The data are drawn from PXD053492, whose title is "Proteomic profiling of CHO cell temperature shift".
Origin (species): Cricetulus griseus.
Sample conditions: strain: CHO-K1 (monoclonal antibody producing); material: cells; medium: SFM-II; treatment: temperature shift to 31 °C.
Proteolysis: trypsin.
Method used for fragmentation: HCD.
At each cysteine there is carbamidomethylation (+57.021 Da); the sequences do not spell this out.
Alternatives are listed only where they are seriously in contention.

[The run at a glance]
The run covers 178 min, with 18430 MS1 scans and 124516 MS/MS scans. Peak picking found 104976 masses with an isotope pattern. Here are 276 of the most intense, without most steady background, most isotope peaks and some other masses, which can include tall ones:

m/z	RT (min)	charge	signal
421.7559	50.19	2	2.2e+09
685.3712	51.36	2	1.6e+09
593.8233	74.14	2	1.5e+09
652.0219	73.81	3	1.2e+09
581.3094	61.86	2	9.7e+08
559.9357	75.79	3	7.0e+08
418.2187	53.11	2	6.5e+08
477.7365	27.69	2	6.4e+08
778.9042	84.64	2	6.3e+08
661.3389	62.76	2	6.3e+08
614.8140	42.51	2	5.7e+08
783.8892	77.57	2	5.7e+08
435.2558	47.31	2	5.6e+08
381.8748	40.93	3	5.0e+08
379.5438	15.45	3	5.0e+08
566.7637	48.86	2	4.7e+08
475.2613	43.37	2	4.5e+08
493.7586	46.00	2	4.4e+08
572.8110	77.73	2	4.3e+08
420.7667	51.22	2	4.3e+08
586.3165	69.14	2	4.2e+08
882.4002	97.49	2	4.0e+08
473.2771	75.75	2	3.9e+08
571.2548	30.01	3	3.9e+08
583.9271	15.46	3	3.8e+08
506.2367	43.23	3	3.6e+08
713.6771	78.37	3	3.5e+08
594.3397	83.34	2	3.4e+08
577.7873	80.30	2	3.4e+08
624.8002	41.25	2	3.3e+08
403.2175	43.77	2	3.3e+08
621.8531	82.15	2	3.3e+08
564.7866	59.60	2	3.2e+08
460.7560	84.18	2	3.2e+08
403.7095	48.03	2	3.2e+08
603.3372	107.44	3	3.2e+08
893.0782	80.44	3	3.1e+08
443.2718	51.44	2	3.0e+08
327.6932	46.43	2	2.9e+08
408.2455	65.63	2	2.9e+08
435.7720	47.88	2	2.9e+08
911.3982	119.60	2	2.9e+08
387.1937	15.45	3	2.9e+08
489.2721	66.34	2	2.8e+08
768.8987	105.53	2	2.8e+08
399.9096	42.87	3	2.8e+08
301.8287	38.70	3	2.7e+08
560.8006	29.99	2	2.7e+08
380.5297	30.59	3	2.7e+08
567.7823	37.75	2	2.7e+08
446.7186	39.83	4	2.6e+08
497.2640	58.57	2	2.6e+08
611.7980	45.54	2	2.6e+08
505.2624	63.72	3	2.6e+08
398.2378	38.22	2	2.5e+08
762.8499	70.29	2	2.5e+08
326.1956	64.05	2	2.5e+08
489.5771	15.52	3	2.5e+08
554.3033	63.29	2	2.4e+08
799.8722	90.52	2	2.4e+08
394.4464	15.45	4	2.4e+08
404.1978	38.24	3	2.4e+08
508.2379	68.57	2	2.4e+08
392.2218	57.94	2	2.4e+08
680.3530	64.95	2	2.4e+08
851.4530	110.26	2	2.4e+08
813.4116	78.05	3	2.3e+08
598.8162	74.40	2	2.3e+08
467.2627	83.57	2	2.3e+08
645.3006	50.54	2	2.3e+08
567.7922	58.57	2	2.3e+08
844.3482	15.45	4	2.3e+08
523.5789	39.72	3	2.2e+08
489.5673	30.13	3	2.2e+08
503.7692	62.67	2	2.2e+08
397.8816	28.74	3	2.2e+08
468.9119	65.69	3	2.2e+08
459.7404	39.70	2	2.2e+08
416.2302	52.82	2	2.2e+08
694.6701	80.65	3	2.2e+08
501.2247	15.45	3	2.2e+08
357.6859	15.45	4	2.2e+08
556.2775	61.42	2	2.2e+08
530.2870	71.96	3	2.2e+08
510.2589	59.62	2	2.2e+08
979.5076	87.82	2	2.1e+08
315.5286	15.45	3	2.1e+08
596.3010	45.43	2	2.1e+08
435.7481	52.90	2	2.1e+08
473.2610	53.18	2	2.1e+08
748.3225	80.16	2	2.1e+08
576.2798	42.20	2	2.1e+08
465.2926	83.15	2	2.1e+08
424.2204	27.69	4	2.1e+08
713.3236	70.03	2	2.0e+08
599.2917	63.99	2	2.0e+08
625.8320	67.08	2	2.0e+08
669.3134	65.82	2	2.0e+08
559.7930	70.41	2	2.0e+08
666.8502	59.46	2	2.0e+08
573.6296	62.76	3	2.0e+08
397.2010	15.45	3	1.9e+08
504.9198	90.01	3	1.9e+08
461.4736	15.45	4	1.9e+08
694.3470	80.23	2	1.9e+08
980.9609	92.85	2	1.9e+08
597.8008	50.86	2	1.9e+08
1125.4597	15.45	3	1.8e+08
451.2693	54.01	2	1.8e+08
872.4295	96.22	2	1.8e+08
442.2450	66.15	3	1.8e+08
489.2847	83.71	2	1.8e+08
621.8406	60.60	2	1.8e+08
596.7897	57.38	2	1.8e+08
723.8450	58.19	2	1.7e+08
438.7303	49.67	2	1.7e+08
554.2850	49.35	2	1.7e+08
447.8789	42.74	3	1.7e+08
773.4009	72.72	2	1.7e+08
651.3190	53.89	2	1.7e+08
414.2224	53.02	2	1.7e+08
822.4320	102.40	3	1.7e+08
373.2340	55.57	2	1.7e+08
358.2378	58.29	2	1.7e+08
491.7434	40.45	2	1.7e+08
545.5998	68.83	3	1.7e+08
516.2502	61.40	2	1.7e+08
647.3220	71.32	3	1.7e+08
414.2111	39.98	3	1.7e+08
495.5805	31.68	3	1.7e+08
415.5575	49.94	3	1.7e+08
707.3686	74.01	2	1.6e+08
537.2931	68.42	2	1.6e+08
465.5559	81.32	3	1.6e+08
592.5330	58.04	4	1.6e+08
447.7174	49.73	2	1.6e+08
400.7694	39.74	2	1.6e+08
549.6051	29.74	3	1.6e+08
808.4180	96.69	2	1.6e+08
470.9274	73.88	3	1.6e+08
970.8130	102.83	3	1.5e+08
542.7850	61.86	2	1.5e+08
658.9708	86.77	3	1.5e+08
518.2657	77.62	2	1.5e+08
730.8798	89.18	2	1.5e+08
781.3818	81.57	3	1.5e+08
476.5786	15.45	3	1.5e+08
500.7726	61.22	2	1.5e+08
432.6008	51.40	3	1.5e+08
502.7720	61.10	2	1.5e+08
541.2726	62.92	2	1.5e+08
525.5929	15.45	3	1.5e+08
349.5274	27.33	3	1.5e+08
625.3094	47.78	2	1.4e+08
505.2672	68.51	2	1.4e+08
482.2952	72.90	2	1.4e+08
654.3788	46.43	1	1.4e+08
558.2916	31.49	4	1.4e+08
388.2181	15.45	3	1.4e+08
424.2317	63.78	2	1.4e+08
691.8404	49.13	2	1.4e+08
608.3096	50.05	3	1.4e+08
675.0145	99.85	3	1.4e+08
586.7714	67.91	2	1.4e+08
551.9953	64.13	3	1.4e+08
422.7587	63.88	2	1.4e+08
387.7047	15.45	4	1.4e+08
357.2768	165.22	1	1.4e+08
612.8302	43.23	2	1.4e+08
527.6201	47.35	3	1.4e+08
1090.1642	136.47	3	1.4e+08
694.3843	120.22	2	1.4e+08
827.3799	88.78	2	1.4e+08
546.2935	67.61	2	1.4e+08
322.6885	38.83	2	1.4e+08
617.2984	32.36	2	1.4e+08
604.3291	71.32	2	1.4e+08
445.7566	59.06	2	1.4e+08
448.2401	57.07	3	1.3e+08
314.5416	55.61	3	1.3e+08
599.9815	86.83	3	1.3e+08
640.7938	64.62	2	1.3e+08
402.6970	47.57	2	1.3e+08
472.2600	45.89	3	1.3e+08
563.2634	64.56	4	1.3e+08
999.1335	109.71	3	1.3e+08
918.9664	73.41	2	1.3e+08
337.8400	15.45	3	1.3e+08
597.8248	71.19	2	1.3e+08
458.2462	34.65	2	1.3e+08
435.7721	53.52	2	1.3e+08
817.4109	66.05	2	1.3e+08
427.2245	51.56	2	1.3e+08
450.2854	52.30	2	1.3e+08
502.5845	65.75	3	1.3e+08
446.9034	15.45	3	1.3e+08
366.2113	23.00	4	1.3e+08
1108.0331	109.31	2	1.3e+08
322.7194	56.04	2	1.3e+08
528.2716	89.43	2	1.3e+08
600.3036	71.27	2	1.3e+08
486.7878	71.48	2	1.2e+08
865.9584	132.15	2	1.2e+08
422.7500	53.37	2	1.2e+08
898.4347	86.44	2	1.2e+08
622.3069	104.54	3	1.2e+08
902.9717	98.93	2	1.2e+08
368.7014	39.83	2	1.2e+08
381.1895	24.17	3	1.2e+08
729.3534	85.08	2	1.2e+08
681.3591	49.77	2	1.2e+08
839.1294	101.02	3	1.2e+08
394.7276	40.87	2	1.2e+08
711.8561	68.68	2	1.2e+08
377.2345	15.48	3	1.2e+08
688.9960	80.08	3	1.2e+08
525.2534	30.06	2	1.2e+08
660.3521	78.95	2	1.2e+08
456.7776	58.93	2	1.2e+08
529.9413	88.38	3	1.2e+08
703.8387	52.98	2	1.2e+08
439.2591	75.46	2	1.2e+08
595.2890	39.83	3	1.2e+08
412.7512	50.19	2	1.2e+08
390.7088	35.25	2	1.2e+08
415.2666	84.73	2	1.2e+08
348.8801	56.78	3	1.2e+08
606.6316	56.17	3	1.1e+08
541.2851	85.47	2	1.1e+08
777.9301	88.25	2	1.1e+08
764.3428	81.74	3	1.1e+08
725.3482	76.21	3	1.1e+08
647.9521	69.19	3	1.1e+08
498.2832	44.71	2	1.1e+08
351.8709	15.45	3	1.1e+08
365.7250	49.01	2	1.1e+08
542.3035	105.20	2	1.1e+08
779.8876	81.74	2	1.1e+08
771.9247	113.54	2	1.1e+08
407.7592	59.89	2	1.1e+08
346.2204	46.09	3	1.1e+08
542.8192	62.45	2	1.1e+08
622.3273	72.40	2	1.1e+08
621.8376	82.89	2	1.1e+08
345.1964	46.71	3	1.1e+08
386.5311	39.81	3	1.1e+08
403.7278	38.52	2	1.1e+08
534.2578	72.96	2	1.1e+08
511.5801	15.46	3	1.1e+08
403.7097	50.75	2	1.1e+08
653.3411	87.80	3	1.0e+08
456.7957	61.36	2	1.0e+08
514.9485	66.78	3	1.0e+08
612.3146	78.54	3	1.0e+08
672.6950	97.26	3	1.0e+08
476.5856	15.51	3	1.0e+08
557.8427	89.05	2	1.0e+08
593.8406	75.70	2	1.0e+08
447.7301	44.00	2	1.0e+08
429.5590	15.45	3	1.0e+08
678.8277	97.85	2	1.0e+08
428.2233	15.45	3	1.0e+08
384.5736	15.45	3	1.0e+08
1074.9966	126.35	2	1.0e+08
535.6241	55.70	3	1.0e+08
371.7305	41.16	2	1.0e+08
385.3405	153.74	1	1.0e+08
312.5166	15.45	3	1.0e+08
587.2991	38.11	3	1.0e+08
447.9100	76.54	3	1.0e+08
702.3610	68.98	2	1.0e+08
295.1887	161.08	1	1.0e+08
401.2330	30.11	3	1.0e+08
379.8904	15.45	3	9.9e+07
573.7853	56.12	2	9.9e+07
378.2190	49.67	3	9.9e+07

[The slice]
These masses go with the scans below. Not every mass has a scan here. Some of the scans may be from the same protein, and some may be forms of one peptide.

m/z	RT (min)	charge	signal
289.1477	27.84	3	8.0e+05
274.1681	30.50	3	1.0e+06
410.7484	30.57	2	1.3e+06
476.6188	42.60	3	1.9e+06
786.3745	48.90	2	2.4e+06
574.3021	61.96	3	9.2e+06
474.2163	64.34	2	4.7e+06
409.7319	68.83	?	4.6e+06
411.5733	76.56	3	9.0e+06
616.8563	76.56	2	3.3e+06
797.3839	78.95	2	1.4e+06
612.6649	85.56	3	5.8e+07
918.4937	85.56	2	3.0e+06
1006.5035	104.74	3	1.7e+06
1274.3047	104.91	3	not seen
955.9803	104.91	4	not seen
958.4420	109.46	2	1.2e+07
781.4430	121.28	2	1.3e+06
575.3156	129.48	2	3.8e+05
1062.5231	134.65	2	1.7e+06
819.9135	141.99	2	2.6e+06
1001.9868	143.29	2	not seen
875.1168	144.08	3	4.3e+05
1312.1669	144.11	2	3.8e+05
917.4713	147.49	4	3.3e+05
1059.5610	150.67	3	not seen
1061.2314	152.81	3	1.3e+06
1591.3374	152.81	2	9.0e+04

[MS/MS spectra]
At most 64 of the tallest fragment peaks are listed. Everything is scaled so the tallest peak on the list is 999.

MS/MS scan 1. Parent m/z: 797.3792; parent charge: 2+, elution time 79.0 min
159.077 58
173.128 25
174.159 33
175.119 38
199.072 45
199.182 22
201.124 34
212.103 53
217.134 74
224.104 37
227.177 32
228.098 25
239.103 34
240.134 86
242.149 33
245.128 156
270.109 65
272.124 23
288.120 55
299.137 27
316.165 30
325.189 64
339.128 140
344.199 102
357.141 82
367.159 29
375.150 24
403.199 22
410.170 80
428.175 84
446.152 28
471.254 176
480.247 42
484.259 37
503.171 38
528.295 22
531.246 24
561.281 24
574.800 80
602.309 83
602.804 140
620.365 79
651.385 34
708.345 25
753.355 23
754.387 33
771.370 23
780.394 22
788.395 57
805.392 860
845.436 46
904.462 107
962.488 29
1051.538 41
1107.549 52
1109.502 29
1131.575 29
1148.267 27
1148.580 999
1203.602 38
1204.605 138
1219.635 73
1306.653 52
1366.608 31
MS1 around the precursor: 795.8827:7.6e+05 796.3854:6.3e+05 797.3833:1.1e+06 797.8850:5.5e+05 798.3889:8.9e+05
Peak assignments: 175.12: y1; 561.28: y6; 708.35: y7; 805.39: y8; 403.20: y8^2; 904.46: y9; 1051.54: y10; 1148.58: y11; 574.80: y11^2; 1219.64: y12; 1306.65: y13; 288.12: b3; 375.15: b4; 1131.58: y11-NH3; 199.07: b2-H2O; 270.11: b3-H2O; 357.14: b4-H2O; 428.18: b5-H2O; 771.37: b8-H2O; 788.40: parent-H2O^2; 159.08: int SA; 217.13: int PF-CO; 245.13: int PF; 316.17: int APF; 344.20: int PFV
Peptide: ESASAPFVPFSGGGQR (99%)
From: Tether containing UBX domain for GLUT4-like isoform 1 (H671_7g18355, A0A061I0J4)

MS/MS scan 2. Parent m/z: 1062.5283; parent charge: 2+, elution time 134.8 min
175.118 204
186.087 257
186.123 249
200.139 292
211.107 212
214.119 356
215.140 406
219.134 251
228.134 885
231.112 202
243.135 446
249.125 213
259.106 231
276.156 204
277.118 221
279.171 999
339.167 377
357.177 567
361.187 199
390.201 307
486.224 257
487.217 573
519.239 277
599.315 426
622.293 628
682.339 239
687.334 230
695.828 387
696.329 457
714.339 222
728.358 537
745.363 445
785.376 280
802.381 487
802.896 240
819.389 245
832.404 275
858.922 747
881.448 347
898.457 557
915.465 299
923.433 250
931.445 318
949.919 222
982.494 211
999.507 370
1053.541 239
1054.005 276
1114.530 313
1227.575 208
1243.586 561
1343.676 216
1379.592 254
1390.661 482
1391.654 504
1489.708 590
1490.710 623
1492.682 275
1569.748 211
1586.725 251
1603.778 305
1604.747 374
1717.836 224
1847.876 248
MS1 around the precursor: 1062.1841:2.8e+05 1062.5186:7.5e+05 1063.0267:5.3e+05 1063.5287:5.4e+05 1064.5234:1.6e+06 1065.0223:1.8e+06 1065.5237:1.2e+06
Peak assignments: 279.17: y2; 186.09: b2; 486.22: b5; 599.32: b6; 728.36: b7; 785.38: b8; 898.46: b9; 999.51: b10; 1114.53: b11; 1243.59: b12; 622.29: b12^2; 1390.66: b13; 695.83: b13^2; 1489.71: b14; 745.36: b14^2; 1603.78: b15; 802.38: b15^2; 858.92: b16^2; 923.43: b17^2; 390.20: y3-H2O; 881.45: b9-NH3; 982.49: b10-NH3; 1586.73: b15-NH3; 1053.54: parent-H2O^2; 1054.01: parent-NH3^2; 186.12: int GK; 200.14: int NL-CO; 214.12: int VN; 215.14: int LT; 228.13: int NL; 243.14: int IE; 249.13: int EF-CO; 259.11: int EF-H2O; 277.12: int EF; 339.17: int NLE-H2O; 357.18: int NLE; 361.19: int FVN; 696.33: b13^2 13C; 1391.65: b13 13C; 1490.71: b14 13C
Peptide: ANDGKIEGLTDEFVNLEFL (99%)
From: Acidic leucine-rich nuclear phosphoprotein 32 family member (Anp32b, A0A8C2LFU1)

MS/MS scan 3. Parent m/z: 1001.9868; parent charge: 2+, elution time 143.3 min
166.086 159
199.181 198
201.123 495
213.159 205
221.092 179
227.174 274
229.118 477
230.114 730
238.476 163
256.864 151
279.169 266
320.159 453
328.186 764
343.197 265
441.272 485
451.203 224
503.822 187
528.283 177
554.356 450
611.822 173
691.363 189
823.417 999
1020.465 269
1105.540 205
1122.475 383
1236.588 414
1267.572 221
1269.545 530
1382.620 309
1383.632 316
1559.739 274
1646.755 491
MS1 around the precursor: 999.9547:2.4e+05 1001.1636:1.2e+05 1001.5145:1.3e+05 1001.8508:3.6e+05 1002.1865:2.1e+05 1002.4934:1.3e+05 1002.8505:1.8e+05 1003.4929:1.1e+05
Peak assignments: 166.09: y1; 279.17: y2; 221.09: b2; 320.16: b3; 451.20: b4; 1122.48: b10; 1269.55: b11; 1382.62: b12; 343.20: int LTQ; 1383.63: b12 13C
Peptide: YGVMPNTETEFLLTQIF (99%)
From: Evolutionarily conserved signaling intermediate in Toll pathway, mitochondrial (Ecsit, G3H694)

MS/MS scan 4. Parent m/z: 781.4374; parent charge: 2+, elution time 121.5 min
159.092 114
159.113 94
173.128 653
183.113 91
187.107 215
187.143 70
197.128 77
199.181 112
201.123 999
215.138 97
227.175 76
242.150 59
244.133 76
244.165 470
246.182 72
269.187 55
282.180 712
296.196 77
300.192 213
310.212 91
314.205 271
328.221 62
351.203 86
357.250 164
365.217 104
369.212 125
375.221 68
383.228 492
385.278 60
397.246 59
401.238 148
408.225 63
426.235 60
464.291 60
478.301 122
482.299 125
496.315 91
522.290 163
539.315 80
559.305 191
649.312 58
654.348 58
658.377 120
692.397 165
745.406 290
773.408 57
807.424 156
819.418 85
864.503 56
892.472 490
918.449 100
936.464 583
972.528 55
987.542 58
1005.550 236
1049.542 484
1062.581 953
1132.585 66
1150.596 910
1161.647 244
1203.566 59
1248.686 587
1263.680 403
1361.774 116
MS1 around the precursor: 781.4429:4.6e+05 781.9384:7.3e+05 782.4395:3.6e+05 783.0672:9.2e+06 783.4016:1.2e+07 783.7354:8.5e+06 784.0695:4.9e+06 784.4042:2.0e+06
Peak assignments: 244.17: y2; 357.25: y3; 559.31: y5; 658.38: y6; 745.41: y7; 892.47: y8; 1005.55: y9; 1062.58: y10; 1161.65: y11; 1248.69: y12; 1361.77: y13; 201.12: b2; 314.21: b3; 401.24: b4; 987.54: y9-H2O; 183.11: b2-H2O; 296.20: b3-H2O; 383.23: b4-H2O; 482.30: b5-H2O; 539.32: b6-H2O; 173.13: a2; 159.11: int SV-CO; 187.11: int SV; 199.18: int LI-CO; 227.18: int LI; 282.18: int ISV-H2O; 300.19: int ISV
Peptide: SLISVGLFSVSDLPK (99%)
From: Acidic leucine-rich nuclear phosphoprotein 32 family member (Anp32b, A0A8C2LFU1)

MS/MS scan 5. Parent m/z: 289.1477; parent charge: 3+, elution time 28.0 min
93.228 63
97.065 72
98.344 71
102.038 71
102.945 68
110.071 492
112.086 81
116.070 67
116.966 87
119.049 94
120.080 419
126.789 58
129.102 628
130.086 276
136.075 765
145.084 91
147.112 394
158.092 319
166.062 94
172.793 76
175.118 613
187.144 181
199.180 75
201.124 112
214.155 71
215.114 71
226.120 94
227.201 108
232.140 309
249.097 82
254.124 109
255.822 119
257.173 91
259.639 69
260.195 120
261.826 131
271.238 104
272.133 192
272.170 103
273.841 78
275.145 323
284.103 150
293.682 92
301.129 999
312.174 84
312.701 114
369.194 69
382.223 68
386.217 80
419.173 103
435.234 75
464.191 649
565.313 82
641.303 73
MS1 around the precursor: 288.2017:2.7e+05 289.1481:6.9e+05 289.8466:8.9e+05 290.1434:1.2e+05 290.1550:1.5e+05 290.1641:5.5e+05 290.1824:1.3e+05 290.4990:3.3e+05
Peak assignments: 175.12: y1; 232.14: y2; 145.08: y3^2; 565.31: y5; 301.13: b2; 464.19: b3; 158.09: y1-NH3; 215.11: y2-NH3; 272.13: y3-NH3; 110.07: Imm-H; 112.09: Imm-R-NH3; 136.08: Imm-Y
Peptide: YHYLGGR (98%)
From: NAD(P)H-hydrate epimerase (Naxe, A0A8C2MZF4)

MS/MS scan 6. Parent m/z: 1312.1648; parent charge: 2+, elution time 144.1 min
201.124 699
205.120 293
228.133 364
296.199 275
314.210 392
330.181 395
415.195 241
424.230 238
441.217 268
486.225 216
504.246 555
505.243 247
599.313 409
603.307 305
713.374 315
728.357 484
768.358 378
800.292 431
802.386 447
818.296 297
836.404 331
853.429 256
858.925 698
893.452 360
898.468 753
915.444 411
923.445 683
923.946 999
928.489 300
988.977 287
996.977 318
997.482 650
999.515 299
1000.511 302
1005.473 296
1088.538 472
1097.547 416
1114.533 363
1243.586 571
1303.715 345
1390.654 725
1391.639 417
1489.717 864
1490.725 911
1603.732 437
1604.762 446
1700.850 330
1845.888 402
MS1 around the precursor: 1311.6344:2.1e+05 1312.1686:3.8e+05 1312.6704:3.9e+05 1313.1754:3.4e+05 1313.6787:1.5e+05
Compared with scan 2, this peptide measures about 499.27 Da heavier. Recurring here: that scan's b10, b11, b12, b13, b14, b15^2, b16^2 and b17^2.
Peak assignments: 205.12: y2; 486.23: b5; 599.31: b6; 728.36: b7; 898.47: b9; 999.52: b10; 1114.53: b11; 1243.59: b12; 1390.65: b13; 1489.72: b14; 1603.73: b15; 802.39: b15^2; 858.93: b16^2; 1845.89: b17; 923.45: b17^2; 996.98: b18^2; 768.36: b8-NH3; 1088.54: b20-NH3^2; 201.12: int LS; 228.13: int NL; 296.20: int LSL-H2O; 314.21: int LSL; 415.20: int NDGK; 504.25: int NLEF; 923.95: b17^2 13C; 997.48: b18^2 13C; 1000.51: b10 13C; 1490.73: b14 13C
Peptide: ANDGKIEGLTDEFVNLEFLSLISV (99%)
From: Acidic leucine-rich nuclear phosphoprotein 32 family member (Anp32b, A0A8C2LFU1)

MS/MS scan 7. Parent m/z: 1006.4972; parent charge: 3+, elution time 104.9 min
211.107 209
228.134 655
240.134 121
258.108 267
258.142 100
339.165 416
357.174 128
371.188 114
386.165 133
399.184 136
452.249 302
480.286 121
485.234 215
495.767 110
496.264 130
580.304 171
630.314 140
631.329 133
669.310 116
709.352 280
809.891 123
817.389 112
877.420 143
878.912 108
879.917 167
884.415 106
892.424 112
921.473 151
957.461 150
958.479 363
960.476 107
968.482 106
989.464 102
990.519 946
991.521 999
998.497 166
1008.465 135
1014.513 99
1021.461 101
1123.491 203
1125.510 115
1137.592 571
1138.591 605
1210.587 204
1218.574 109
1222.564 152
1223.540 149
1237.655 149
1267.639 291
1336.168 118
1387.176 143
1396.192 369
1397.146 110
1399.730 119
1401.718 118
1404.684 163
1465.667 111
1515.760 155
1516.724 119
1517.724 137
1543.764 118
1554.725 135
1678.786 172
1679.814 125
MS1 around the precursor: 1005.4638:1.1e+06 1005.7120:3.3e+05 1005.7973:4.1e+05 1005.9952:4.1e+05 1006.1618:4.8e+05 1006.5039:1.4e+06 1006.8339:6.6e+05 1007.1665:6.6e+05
Peak assignments: 480.29: y4; 991.52: y9; 496.26: y9^2; 1138.59: y10; 1237.66: y11; 1515.76: y13; 1678.79: y14; 968.48: y16^2; 1210.59: y21^2; 228.13: b2; 357.17: b3; 485.23: b4; 884.42: b8; 877.42: y8-NH3; 1387.18: y24-NH3^2; 211.11: b2-NH3; 339.17: b3-H2O; 580.30: b5-H2O
Peptide: VQEQLGNDVVEKYDYVFPEN(deam)GLVAYK (80%); else something else (20%)
From: Phosphomannomutase (Pmm2, G3GVN0), if the peptide is right

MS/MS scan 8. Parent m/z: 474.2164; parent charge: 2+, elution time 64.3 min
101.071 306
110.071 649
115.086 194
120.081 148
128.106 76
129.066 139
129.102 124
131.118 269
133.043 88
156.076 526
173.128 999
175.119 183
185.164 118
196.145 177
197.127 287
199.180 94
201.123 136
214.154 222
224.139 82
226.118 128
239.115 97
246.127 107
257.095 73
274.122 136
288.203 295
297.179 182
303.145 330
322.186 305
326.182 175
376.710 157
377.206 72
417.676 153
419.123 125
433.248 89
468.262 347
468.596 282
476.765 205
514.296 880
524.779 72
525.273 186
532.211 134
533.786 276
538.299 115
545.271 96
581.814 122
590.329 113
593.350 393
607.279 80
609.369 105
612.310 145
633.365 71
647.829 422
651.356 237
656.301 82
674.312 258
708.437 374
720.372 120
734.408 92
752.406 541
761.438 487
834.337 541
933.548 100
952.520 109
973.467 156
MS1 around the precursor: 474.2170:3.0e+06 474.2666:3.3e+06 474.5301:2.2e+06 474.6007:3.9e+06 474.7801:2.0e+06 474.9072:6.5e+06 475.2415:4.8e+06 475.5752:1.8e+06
Peak assignments: 156.08: y1; 303.15: y2; 545.27: y4; 674.31: y5; 834.34: y6; 417.68: y6^2; 274.12: b2; 532.21: b4; 656.30: y5-H2O; 246.13: a2; 419.12: int CEE; 110.07: Imm-H; 120.08: Imm-F; 133.04: Imm-C(cam)
Peptide: ICEELFH (99%)
From: Phosphomannomutase (Pmm2, G3GVN0)
Likely co-fragmented peptide: QLLNSITHPEIR (3+, m/z 474.26): 175.12: y1; 288.20: y2; 514.30: y4; 651.36: y5; 752.41: y6; 952.52: y8

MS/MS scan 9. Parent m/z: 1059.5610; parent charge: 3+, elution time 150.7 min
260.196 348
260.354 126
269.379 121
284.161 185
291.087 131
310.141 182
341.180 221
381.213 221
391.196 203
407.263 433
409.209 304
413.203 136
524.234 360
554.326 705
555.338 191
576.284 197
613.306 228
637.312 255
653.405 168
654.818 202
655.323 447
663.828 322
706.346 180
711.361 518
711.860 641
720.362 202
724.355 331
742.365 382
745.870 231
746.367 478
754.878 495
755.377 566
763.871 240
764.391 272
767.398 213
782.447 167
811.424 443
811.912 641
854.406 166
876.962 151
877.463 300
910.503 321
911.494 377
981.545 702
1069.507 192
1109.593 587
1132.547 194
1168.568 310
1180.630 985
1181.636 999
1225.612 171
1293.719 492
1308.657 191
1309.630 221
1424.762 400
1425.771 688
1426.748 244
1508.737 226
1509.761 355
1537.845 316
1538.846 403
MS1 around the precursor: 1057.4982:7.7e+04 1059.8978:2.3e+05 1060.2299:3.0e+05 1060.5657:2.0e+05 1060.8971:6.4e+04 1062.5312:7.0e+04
Peak assignments: 260.20: y2; 407.26: y3; 554.33: y4; 653.41: y5; 782.45: y6; 910.50: y7; 981.55: y8; 1109.59: y9; 1180.63: y10; 1293.72: y11; 1424.76: y12; 1537.85: y13; 655.32: b6; 742.37: b7; 1069.51: b10; 1168.57: b11; 1225.61: b12; 310.14: b3-H2O; 409.21: b4-H2O; 524.23: b5-H2O; 637.31: b6-H2O; 724.36: b7-H2O; 1308.66: b13-H2O; 1508.74: b15-H2O; 413.20: int PTVD; 1181.64: y10 13C; 1425.77: y12 13C; 1538.85: y13 13C
Peptide: EPTVDISPETVGTLSLIMLAQAQEVFFLK (99%)
From: Programmed cell death 6-interacting protein (Pdcd6ip, A0A9J7FXQ8)

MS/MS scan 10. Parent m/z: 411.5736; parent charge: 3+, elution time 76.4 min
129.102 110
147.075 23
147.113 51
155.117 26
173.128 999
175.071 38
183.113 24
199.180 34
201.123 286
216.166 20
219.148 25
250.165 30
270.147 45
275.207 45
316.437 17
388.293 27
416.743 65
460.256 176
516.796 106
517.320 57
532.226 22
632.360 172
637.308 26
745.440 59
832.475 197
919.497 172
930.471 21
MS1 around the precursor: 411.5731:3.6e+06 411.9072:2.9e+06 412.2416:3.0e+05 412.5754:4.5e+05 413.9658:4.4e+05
Peak assignments: 147.11: y1; 275.21: y2; 388.29: y3; 632.36: y5; 745.44: y6; 832.48: y7; 416.74: y7^2; 919.50: y8; 460.26: y8^2; 516.80: y9^2; 201.12: b2; 129.10: y1-H2O; 250.17: y4-H2O^2; 183.11: b2-H2O; 173.13: a2; 147.08: int SS-CO; 175.07: int SS
Peptide: SLLSSLDELKK (99%)
From: Programmed cell death 6-interacting protein (Pdcd6ip, A0A9J7FXQ8)

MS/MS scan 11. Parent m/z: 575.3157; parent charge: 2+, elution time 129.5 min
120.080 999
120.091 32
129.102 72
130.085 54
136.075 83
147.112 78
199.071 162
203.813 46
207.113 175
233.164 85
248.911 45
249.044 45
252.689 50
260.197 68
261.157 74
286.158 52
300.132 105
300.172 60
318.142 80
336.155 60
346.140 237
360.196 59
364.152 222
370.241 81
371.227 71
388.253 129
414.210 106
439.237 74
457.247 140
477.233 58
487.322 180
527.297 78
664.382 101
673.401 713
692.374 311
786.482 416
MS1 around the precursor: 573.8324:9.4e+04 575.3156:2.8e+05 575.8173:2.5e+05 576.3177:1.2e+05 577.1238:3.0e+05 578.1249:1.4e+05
Peak assignments: 147.11: y1; 260.20: y2; 388.25: y3; 487.32: y4; 673.40: y5; 786.48: y6; 364.15: b3; 477.23: b4; 129.10: y1-H2O; 130.09: y1-NH3; 370.24: y3-H2O; 371.23: y3-NH3; 199.07: b2-H2O; 346.14: b3-H2O; 336.16: a3; 233.16: int FI-CO; 261.16: int FI; 300.17: int IW; 414.21: int WVQ; 527.30: int IWVQ; 120.08: Imm-F
Peptide: (ac)-SSFIWVQLK (99%)
From: Programmed cell death 6-interacting protein (Pdcd6ip, A0A9J7FXQ8)

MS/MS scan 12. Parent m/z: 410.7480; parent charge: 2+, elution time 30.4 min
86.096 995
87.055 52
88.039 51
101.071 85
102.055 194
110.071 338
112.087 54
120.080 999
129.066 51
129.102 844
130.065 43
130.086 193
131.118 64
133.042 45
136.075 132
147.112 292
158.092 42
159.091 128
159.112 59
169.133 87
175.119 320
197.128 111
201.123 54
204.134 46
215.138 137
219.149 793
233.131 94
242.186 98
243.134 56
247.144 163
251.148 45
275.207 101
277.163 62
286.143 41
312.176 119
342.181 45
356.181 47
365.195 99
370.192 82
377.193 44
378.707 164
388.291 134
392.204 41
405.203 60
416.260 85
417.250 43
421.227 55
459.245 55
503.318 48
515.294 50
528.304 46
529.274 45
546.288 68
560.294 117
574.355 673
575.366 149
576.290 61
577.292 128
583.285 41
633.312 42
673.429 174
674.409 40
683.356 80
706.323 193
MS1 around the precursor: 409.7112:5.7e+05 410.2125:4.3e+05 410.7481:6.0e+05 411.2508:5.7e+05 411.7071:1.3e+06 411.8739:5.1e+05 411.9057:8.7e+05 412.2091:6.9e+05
Peak assignments: 147.11: y1; 275.21: y2; 388.29: y3; 503.32: y4; 574.36: y5; 673.43: y6; 247.14: b2; 546.29: b5; 129.10: y1-H2O; 130.09: y1-NH3; 219.15: a2; 242.19: int LK; 86.10: Imm-L/I; 88.04: Imm-D; 120.08: Imm-F
Peptide: FVADLKK (99%)
From: Phosphomannomutase (Pmm2, G3GVN0)

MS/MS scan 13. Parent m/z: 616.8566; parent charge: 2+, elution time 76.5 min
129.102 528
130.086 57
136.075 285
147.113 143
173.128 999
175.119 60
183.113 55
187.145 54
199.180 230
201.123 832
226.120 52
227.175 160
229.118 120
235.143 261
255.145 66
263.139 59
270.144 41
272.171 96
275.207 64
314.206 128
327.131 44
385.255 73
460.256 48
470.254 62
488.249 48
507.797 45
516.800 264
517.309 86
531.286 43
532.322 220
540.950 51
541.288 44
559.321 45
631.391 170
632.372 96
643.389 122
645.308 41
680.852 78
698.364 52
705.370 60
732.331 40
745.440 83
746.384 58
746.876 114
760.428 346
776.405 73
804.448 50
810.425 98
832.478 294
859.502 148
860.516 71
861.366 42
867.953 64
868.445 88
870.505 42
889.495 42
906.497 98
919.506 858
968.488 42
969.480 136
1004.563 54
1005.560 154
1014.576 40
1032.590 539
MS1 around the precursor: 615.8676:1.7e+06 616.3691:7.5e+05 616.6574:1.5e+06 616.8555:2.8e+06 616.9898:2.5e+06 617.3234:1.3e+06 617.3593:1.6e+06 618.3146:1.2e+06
The same neutral mass as scan 10, in a different charge state and at about the same time. Recurring here: scan 10's b2, y1, y2, y6, y7, y8, y8^2 and y9^2.
Peak assignments: 147.11: y1; 275.21: y2; 745.44: y6; 832.48: y7; 919.51: y8; 460.26: y8^2; 1032.59: y9; 516.80: y9^2; 201.12: b2; 314.21: b3; 129.10: y1-H2O; 130.09: y1-NH3; 1014.58: y9-H2O; 507.80: y9-H2O^2; 183.11: b2-H2O; 470.25: b5-H2O; 698.36: b7-H2O; 173.13: a2; 199.18: int LL-CO; 227.18: int LL
Peptide: SLLSSLDELKK (99%)
From: Programmed cell death 6-interacting protein (Pdcd6ip, A0A9J7FXQ8)
Likely co-fragmented peptide: LDKMDEEKVEVFLPR (3+, m/z 616.65): 175.12: y1; 229.12: b2; 272.17: y2; 385.26: y3; 488.25: b4; 532.32: y4; 631.39: y5; 760.43: y6; 859.50: y7; 861.37: b7

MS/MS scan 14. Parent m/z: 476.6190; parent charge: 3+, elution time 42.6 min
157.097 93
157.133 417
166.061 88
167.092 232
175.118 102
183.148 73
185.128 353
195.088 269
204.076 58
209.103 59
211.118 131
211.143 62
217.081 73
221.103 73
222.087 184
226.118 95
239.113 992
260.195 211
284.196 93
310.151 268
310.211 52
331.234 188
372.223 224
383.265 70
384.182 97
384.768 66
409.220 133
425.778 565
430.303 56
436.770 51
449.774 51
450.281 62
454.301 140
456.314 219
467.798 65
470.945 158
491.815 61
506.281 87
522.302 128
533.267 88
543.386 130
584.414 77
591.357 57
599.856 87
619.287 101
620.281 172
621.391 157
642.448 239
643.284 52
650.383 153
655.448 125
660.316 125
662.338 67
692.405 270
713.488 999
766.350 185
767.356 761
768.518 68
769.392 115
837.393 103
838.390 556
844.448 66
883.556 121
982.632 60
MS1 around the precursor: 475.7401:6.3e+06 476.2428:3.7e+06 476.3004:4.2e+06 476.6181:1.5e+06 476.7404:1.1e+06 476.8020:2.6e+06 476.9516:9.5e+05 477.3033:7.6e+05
Peak assignments: 456.31: y4; 584.41: y5; 655.45: y6; 384.77: y7^2; 883.56: y8; 982.63: y9; 491.82: y9^2; 599.86: y11^2; 650.38: y12^2; 660.32: b6; 844.45: b8; 284.20: y5-NH3^2; 643.28: b6-NH3; 470.95: parent-NH3^3
Peptide: KTSEVDLAKPLVK (90%)
From: Programmed cell death 6-interacting protein (Pdcd6ip, A0A9J7FXQ8)
Likely co-fragmented peptide: THAVLVALK (2+, m/z 476.30): 239.11: b2; 260.20: y2; 310.15: b3; 331.23: y3; 409.22: b4; 430.30: y4; 522.30: b5; 543.39: y5; 642.45: y6; 692.41: b7; 713.49: y7

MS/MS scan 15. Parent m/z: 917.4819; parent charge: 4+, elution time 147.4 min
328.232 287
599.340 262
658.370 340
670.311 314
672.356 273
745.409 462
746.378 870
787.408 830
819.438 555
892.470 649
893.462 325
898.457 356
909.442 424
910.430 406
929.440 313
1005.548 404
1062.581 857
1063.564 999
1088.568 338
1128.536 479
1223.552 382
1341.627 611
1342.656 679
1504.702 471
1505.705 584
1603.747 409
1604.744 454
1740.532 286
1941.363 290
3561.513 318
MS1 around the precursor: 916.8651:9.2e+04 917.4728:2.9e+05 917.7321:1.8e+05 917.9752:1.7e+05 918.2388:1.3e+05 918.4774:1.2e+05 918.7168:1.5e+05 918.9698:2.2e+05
Relative to scan 4, this peptide measures about 2105.04 Da heavier. Recurring here: that scan's y6, y7, y8, y9 and y10.
Peak assignments: 658.37: y6; 745.41: y7; 892.47: y8; 1005.55: y9; 1062.58: y10; 898.46: b9; 1603.75: b15; 1604.74: b15 13C
Peptide: ANDGKIEGLTDEFVNLEFLSLISVGLFSVSDLPK (60%); else something else (40%)
From: Acidic leucine-rich nuclear phosphoprotein 32 family member (Anp32b, A0A8C2LFU1), if the peptide is right

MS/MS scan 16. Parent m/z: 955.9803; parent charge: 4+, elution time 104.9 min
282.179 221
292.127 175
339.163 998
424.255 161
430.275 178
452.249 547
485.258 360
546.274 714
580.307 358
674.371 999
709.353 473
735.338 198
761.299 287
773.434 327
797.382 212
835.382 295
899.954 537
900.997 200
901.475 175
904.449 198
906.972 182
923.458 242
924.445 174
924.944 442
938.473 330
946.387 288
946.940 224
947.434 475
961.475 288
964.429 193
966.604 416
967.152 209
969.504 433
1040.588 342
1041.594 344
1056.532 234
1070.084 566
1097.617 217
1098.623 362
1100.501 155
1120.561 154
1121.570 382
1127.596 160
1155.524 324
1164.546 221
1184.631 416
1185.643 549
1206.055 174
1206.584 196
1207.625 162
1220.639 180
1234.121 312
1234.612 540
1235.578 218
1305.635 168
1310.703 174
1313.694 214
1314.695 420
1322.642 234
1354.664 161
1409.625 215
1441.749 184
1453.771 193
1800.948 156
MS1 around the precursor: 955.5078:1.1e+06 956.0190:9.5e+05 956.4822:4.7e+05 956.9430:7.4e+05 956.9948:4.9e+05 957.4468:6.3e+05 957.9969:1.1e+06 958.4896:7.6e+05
Peak assignments: 430.28: y4; 969.50: y9; 485.26: y9^2; 1056.53: y10; 1453.77: y14; 1800.95: y17; 901.00: y17^2; 1070.08: y20^2; 1127.60: y21^2; 967.15: y28^3; 1234.12: b23^2; 282.18: b3-H2O; 904.45: b8-H2O
Peptide: VTVYQMSLPSDSTGTDPIQPHIVGIQSPDQQAALAR (90%)
From: Evolutionarily conserved signaling intermediate in Toll pathway, mitochondrial (Ecsit, G3H694)

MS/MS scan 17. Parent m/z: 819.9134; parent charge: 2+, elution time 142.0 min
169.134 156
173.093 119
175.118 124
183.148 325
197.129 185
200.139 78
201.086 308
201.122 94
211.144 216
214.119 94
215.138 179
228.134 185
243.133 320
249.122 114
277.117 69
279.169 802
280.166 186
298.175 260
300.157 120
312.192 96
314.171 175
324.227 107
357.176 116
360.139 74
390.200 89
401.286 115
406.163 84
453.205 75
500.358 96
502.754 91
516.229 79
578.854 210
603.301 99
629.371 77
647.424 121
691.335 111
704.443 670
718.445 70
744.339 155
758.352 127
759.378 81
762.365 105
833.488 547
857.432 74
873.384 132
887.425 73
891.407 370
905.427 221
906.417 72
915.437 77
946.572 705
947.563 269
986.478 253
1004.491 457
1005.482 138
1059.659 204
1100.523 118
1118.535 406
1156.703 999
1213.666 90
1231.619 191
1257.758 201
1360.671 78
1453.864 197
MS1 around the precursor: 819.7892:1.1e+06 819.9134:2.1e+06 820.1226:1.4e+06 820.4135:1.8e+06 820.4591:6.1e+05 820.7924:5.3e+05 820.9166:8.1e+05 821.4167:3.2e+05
Compared with scan 2, the neutral mass is about 485.23 Da lighter. The peaks in common include that scan's y2. Shifted by that mass: that scan's b7 to 243.13 (b2 here), b12 to 758.35 (b7 here), b13 to 905.43 (b8 here), b14 to 1004.49 (b9 here), b15 to 1118.54 (b10 here).
Peak assignments: 279.17: y2; 243.13: b2; 300.16: b3; 758.35: b7; 905.43: b8; 1004.49: b9; 1118.54: b10; 1231.62: b11; 1360.67: b12; 390.20: y3-H2O; 887.43: b8-H2O; 986.48: b9-H2O; 1100.52: b10-H2O; 215.14: a2; 357.18: int NLE
Peptide: IEGLTDEFVNLEFL (99%)
From: Acidic leucine-rich nuclear phosphoprotein 32 family member (Anp32b, A0A8C2LFU1)

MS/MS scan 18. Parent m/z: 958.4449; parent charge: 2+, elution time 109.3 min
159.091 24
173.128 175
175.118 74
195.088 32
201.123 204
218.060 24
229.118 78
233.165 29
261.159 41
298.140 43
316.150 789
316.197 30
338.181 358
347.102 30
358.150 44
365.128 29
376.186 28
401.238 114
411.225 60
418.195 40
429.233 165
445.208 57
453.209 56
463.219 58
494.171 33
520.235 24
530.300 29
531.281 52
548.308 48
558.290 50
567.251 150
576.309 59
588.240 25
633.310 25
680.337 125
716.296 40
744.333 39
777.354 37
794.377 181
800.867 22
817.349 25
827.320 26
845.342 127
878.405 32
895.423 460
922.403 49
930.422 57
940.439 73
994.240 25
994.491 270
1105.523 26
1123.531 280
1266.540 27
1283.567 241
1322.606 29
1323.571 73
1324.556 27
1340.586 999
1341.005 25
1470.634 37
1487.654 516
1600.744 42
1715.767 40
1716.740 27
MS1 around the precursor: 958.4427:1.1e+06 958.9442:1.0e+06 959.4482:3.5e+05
Peak assignments: 175.12: y1; 338.18: y2; 453.21: y3; 567.25: y4; 680.34: y5; 794.38: y6; 895.42: y7; 994.49: y8; 1123.53: y9; 1283.57: y10; 1340.59: y11; 1487.65: y12; 744.33: y12^2; 1600.74: y13; 800.87: y13^2; 1715.77: y14; 201.12: b2; 316.15: b3; 429.23: b4; 922.40: b8; 777.35: y6-NH3; 878.41: y7-NH3; 1105.52: y9-H2O; 1266.54: y10-NH3; 1323.57: y11-NH3; 1470.63: y12-NH3; 298.14: b3-H2O; 411.23: b4-H2O; 558.29: b5-H2O; 173.13: a2; 401.24: a4; 218.06: int GC; 229.12: int LD; 233.17: int LF-CO; 261.16: int LF; 347.10: int GCE; 365.13: int FGC; 376.19: int DLF; 494.17: int FGCE
Peptide: SLDLFGCEVTNLNDYR (99%)
From: Acidic leucine-rich nuclear phosphoprotein 32 family member (Anp32b, A0A8C2LFU1)

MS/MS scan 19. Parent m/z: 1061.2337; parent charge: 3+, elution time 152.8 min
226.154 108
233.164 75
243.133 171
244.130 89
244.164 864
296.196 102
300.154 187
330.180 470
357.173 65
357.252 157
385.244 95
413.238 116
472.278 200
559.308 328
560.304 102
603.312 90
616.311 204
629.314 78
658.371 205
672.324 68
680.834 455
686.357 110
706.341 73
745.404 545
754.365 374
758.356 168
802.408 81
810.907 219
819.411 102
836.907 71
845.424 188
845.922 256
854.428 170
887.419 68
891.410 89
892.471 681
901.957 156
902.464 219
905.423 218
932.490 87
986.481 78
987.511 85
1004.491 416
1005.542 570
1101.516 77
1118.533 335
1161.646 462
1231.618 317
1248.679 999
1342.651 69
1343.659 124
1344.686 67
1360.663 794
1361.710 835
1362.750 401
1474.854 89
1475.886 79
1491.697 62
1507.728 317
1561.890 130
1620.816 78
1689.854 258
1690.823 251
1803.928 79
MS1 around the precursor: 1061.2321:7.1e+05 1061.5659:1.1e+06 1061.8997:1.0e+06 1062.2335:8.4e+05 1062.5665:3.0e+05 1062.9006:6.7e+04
Against scan 17, this peptide measures about 1542.87 Da heavier. Recurring here: that scan's b2, b3, b7, b8, b9, b10, b11 and b12.
Peak assignments: 244.16: y2; 357.25: y3; 472.28: y4; 559.31: y5; 658.37: y6; 745.40: y7; 892.47: y8; 1161.65: y11; 1248.68: y12; 1474.85: y14; 1561.89: y15; 243.13: b2; 300.15: b3; 413.24: b4; 629.31: b6; 758.36: b7; 905.42: b8; 1004.49: b9; 1118.53: b10; 1231.62: b11; 1360.66: b12; 1507.73: b13; 1620.82: b14; 226.15: y2-H2O; 887.42: b8-H2O; 986.48: b9-H2O; 1101.52: b10-NH3; 1342.65: b12-H2O; 1689.85: b15-H2O; 1690.82: b15-NH3; 385.24: a4; 244.13: int SVG; 357.17: int NLE
Peptide: IEGLTDEFVNLEFLSLISVGLFSVSDLPK (98%)
From: Acidic leucine-rich nuclear phosphoprotein 32 family member (Anp32b, A0A8C2LFU1)

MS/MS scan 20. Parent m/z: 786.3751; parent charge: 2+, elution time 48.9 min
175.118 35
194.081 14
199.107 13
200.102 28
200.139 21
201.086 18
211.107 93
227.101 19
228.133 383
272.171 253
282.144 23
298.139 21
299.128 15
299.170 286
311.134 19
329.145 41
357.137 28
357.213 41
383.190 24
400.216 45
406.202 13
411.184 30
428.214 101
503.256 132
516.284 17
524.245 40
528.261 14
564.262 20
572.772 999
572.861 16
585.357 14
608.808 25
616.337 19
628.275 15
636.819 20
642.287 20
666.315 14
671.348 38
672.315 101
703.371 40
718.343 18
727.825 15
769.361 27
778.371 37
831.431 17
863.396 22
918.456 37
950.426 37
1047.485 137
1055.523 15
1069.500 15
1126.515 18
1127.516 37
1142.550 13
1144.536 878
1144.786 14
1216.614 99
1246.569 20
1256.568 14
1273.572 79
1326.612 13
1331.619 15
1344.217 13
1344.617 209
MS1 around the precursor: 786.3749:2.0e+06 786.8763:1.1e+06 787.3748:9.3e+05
Peak assignments: 175.12: y1; 406.20: y4; 503.26: y5; 616.34: y6; 703.37: y7; 863.40: y8; 950.43: y9; 1047.49: y10; 524.25: y10^2; 1144.54: y11; 572.77: y11^2; 1273.57: y12; 1344.62: y13; 228.13: b2; 299.17: b3; 428.21: b4; 1069.50: b10; 1126.52: y11-H2O; 1127.52: y11-NH3; 564.26: y11-NH3^2; 1326.61: y13-H2O; 211.11: b2-NH3; 282.14: b3-NH3; 411.18: b4-NH3; 200.14: a2; 400.22: a4; 199.11: int EP-CO; 200.10: int QA; 201.09: int AE; 227.10: int EP; 298.14: int AEP; 311.13: int QAE-H2O; 329.15: int QAE; 642.29: int PPSCSL
Peptide: VQAEPPSCSLPSGSR (99%)
From: RNA-binding motif protein, X-linked 2 (Rbmx2, A0A9J7GM65)

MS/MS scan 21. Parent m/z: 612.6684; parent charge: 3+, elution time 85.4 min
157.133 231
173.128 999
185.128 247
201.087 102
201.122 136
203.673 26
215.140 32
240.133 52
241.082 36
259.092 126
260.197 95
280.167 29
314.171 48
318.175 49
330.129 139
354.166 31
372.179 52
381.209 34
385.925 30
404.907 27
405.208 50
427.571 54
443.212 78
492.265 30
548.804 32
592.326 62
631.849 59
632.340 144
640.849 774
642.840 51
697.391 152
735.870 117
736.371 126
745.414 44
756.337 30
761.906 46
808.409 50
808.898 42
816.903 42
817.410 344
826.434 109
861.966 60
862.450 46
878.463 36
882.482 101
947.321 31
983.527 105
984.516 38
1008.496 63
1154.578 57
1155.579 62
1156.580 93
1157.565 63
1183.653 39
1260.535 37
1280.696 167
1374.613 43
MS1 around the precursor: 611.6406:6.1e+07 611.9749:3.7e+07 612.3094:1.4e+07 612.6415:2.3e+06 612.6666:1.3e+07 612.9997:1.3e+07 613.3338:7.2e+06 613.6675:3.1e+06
Peak assignments: 318.18: y3; 405.21: y4; 632.34: y6; 745.41: y7; 882.48: y8; 983.53: y9; 492.27: y9^2; 548.80: y10^2; 1183.65: y11; 592.33: y11^2; 1280.70: y12; 640.85: y12^2; 697.39: y13^2; 761.91: y14^2; 826.43: y15^2; 861.97: y16^2; 185.13: b2; 314.17: b3; 443.21: b4; 631.85: y12-H2O^2; 157.13: a2; 173.13: int SL-CO; 201.09: int AE; 201.12: int SL; 215.14: int LT; 241.08: int EE-H2O; 259.09: int EE; 330.13: int AEE; 354.17: int EEL-H2O; 372.18: int EEL
Peptide: LAEELPSLTHLNLSGNK (90%)
From: Acidic leucine-rich nuclear phosphoprotein 32 family member (Anp32b, A0A8C2LFU1)

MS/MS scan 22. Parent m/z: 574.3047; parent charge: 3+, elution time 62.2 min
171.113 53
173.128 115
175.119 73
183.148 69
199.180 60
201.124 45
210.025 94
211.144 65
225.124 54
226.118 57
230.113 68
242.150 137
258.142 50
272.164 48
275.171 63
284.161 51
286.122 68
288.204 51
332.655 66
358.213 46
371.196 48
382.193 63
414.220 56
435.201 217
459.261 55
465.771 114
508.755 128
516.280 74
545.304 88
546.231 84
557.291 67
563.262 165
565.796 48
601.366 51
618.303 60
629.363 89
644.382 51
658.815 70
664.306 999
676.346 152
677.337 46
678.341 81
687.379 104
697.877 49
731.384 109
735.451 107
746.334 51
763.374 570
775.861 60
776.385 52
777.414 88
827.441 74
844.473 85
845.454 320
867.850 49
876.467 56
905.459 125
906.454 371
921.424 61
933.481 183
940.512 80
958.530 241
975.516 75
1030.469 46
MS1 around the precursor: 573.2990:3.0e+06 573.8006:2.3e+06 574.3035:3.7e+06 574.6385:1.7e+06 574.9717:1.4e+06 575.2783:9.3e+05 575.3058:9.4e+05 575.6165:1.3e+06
Peak assignments: 275.17: y2; 435.20: y3; 563.26: y4; 664.31: y5; 332.66: y5^2; 763.37: y6; 382.19: y6^2; 876.47: y7; 933.48: y8; 687.38: b6; 845.45: b8; 958.53: b9; 258.14: y2-NH3; 546.23: y4-NH3; 508.76: y9-H2O^2; 827.44: b8-H2O; 414.22: b8-H2O^2; 940.51: b9-H2O; 171.11: int GL; 173.13: int VT-CO; 183.15: int PL-CO; 201.12: int VT; 211.14: int PL; 230.11: int TQ; 358.21: int PLF; 459.26: int PLFT; 516.28: int PLFTG; 629.36: int PLFTGL
Peptide: SNKPLFTGLVTQCQK (99%)
From: NAD(P)H-hydrate epimerase (Naxe, A0A8C2MZF4)

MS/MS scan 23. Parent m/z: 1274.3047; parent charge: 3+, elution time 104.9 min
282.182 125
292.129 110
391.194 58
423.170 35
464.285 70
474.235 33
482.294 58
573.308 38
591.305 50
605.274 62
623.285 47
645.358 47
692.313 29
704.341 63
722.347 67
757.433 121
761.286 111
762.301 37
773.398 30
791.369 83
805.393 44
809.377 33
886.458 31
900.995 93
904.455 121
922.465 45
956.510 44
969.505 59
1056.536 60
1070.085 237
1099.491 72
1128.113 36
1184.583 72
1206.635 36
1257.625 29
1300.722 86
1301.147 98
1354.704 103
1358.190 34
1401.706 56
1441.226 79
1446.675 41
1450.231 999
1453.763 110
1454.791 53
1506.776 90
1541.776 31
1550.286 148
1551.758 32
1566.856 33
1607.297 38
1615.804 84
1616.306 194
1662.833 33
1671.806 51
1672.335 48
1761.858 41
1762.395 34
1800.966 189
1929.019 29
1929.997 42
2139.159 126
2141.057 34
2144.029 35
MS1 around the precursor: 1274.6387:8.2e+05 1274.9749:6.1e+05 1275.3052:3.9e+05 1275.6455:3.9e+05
The same neutral mass as scan 16, in a different charge state and at about the same time. The peaks in common include scan 16's y9, y10, y14, y17, y17^2 and y20^2.
Peak assignments: 757.43: y7; 969.51: y9; 1056.54: y10; 1184.58: y11; 1354.70: y13; 1453.76: y14; 1566.86: y15; 1800.97: y17; 901.00: y17^2; 1929.02: y18; 2139.16: y20; 1070.09: y20^2; 1206.64: y23^2; 1358.19: y26^2; 1401.71: y27^2; 1450.23: y28^2; 1506.78: y29^2; 1550.29: y30^2; 1615.80: y31^2; 591.31: b5; 722.35: b6; 809.38: b7; 922.47: b8; 956.51: y18-NH3^2; 1441.23: y28-H2O^2; 1541.78: y30-NH3^2; 1607.30: y31-NH3^2; 282.18: b3-H2O; 573.31: b5-H2O; 704.34: b6-H2O; 791.37: b7-H2O; 904.46: b8-H2O; 292.13: int YQ; 391.19: int VYQ; 423.17: int YQM; 1616.31: y31^2 13C
Peptide: VTVYQMSLPSDSTGTDPIQPHIVGIQSPDQQAALAR (90%)
From: Evolutionarily conserved signaling intermediate in Toll pathway, mitochondrial (Ecsit, G3H694)

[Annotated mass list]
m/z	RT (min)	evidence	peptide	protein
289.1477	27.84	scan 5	YHYLGGR	Naxe
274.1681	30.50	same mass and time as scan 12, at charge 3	FVADLKK	Pmm2
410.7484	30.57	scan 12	FVADLKK	Pmm2
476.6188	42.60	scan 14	KTSEVDLAKPLVK	Pdcd6ip
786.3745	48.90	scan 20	VQAEPPSCSLPSGSR	Rbmx2
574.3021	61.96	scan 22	SNKPLFTGLVTQCQK	Naxe
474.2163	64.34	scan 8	ICEELFH	Pmm2
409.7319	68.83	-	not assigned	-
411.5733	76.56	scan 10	SLLSSLDELKK	Pdcd6ip
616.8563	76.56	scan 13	SLLSSLDELKK	Pdcd6ip
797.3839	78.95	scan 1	ESASAPFVPFSGGGQR	Tether containing UBX domain for GLUT4-like isoform 1 (A0A061I0J4)
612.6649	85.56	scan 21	LAEELPSLTHLNLSGNK	Anp32b
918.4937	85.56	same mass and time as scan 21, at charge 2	LAEELPSLTHLNLSGNK	Anp32b
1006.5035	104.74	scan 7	VQEQLGNDVVEKYDYVFPEN(deam)GLVAYK (uncertain)	Pmm2, if the peptide is right
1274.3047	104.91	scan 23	VTVYQMSLPSDSTGTDPIQPHIVGIQSPDQQAALAR	Ecsit
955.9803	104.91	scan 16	VTVYQMSLPSDSTGTDPIQPHIVGIQSPDQQAALAR	Ecsit
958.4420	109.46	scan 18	SLDLFGCEVTNLNDYR	Anp32b
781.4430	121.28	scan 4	SLISVGLFSVSDLPK	Anp32b
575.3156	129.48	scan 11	(ac)-SSFIWVQLK	Pdcd6ip
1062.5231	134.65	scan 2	ANDGKIEGLTDEFVNLEFL	Anp32b
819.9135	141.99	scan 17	IEGLTDEFVNLEFL	Anp32b
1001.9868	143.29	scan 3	YGVMPNTETEFLLTQIF	Ecsit
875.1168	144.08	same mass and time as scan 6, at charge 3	ANDGKIEGLTDEFVNLEFLSLISV	Anp32b
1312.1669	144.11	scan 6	ANDGKIEGLTDEFVNLEFLSLISV	Anp32b
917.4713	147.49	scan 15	ANDGKIEGLTDEFVNLEFLSLISVGLFSVSDLPK (uncertain)	Anp32b, if the peptide is right
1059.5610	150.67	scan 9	EPTVDISPETVGTLSLIMLAQAQEVFFLK	Pdcd6ip
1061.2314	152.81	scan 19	IEGLTDEFVNLEFLSLISVGLFSVSDLPK	Anp32b
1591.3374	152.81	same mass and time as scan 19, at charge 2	IEGLTDEFVNLEFLSLISVGLFSVSDLPK	Anp32b

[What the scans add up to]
- Scans 2, 4, 6, 17, 18, 19 and 21: 7 peptides of Acidic leucine-rich nuclear phosphoprotein 32 family member (Anp32b, A0A8C2LFU1). These scans cover residues 29-62, 83-99 and 117-132 of its 272 residues. Scan 15 may belong here too.
- Scans 3, 16 and 23: 2 peptides of Evolutionarily conserved signaling intermediate in Toll pathway, mitochondrial (Ecsit, G3H694). These scans cover residues 171-187 and 242-277 of its 430 residues.
- Scans 5 and 22: 2 peptides of NAD(P)H-hydrate epimerase (Naxe, A0A8C2MZF4). These scans cover residues 140-154 and 249-255 of its 282 residues.
- Scans 8 and 12: 2 peptides of Phosphomannomutase (Pmm2, G3GVN0). These scans cover residues 153-159 and 236-242 of its 242 residues. Scan 7 may belong here too.
- Scans 9, 10, 11, 13 and 14: 4 peptides of Programmed cell death 6-interacting protein (Pdcd6ip, A0A9J7FXQ8). These scans cover residues 2-23, 174-202 and 559-569 of its 872 residues.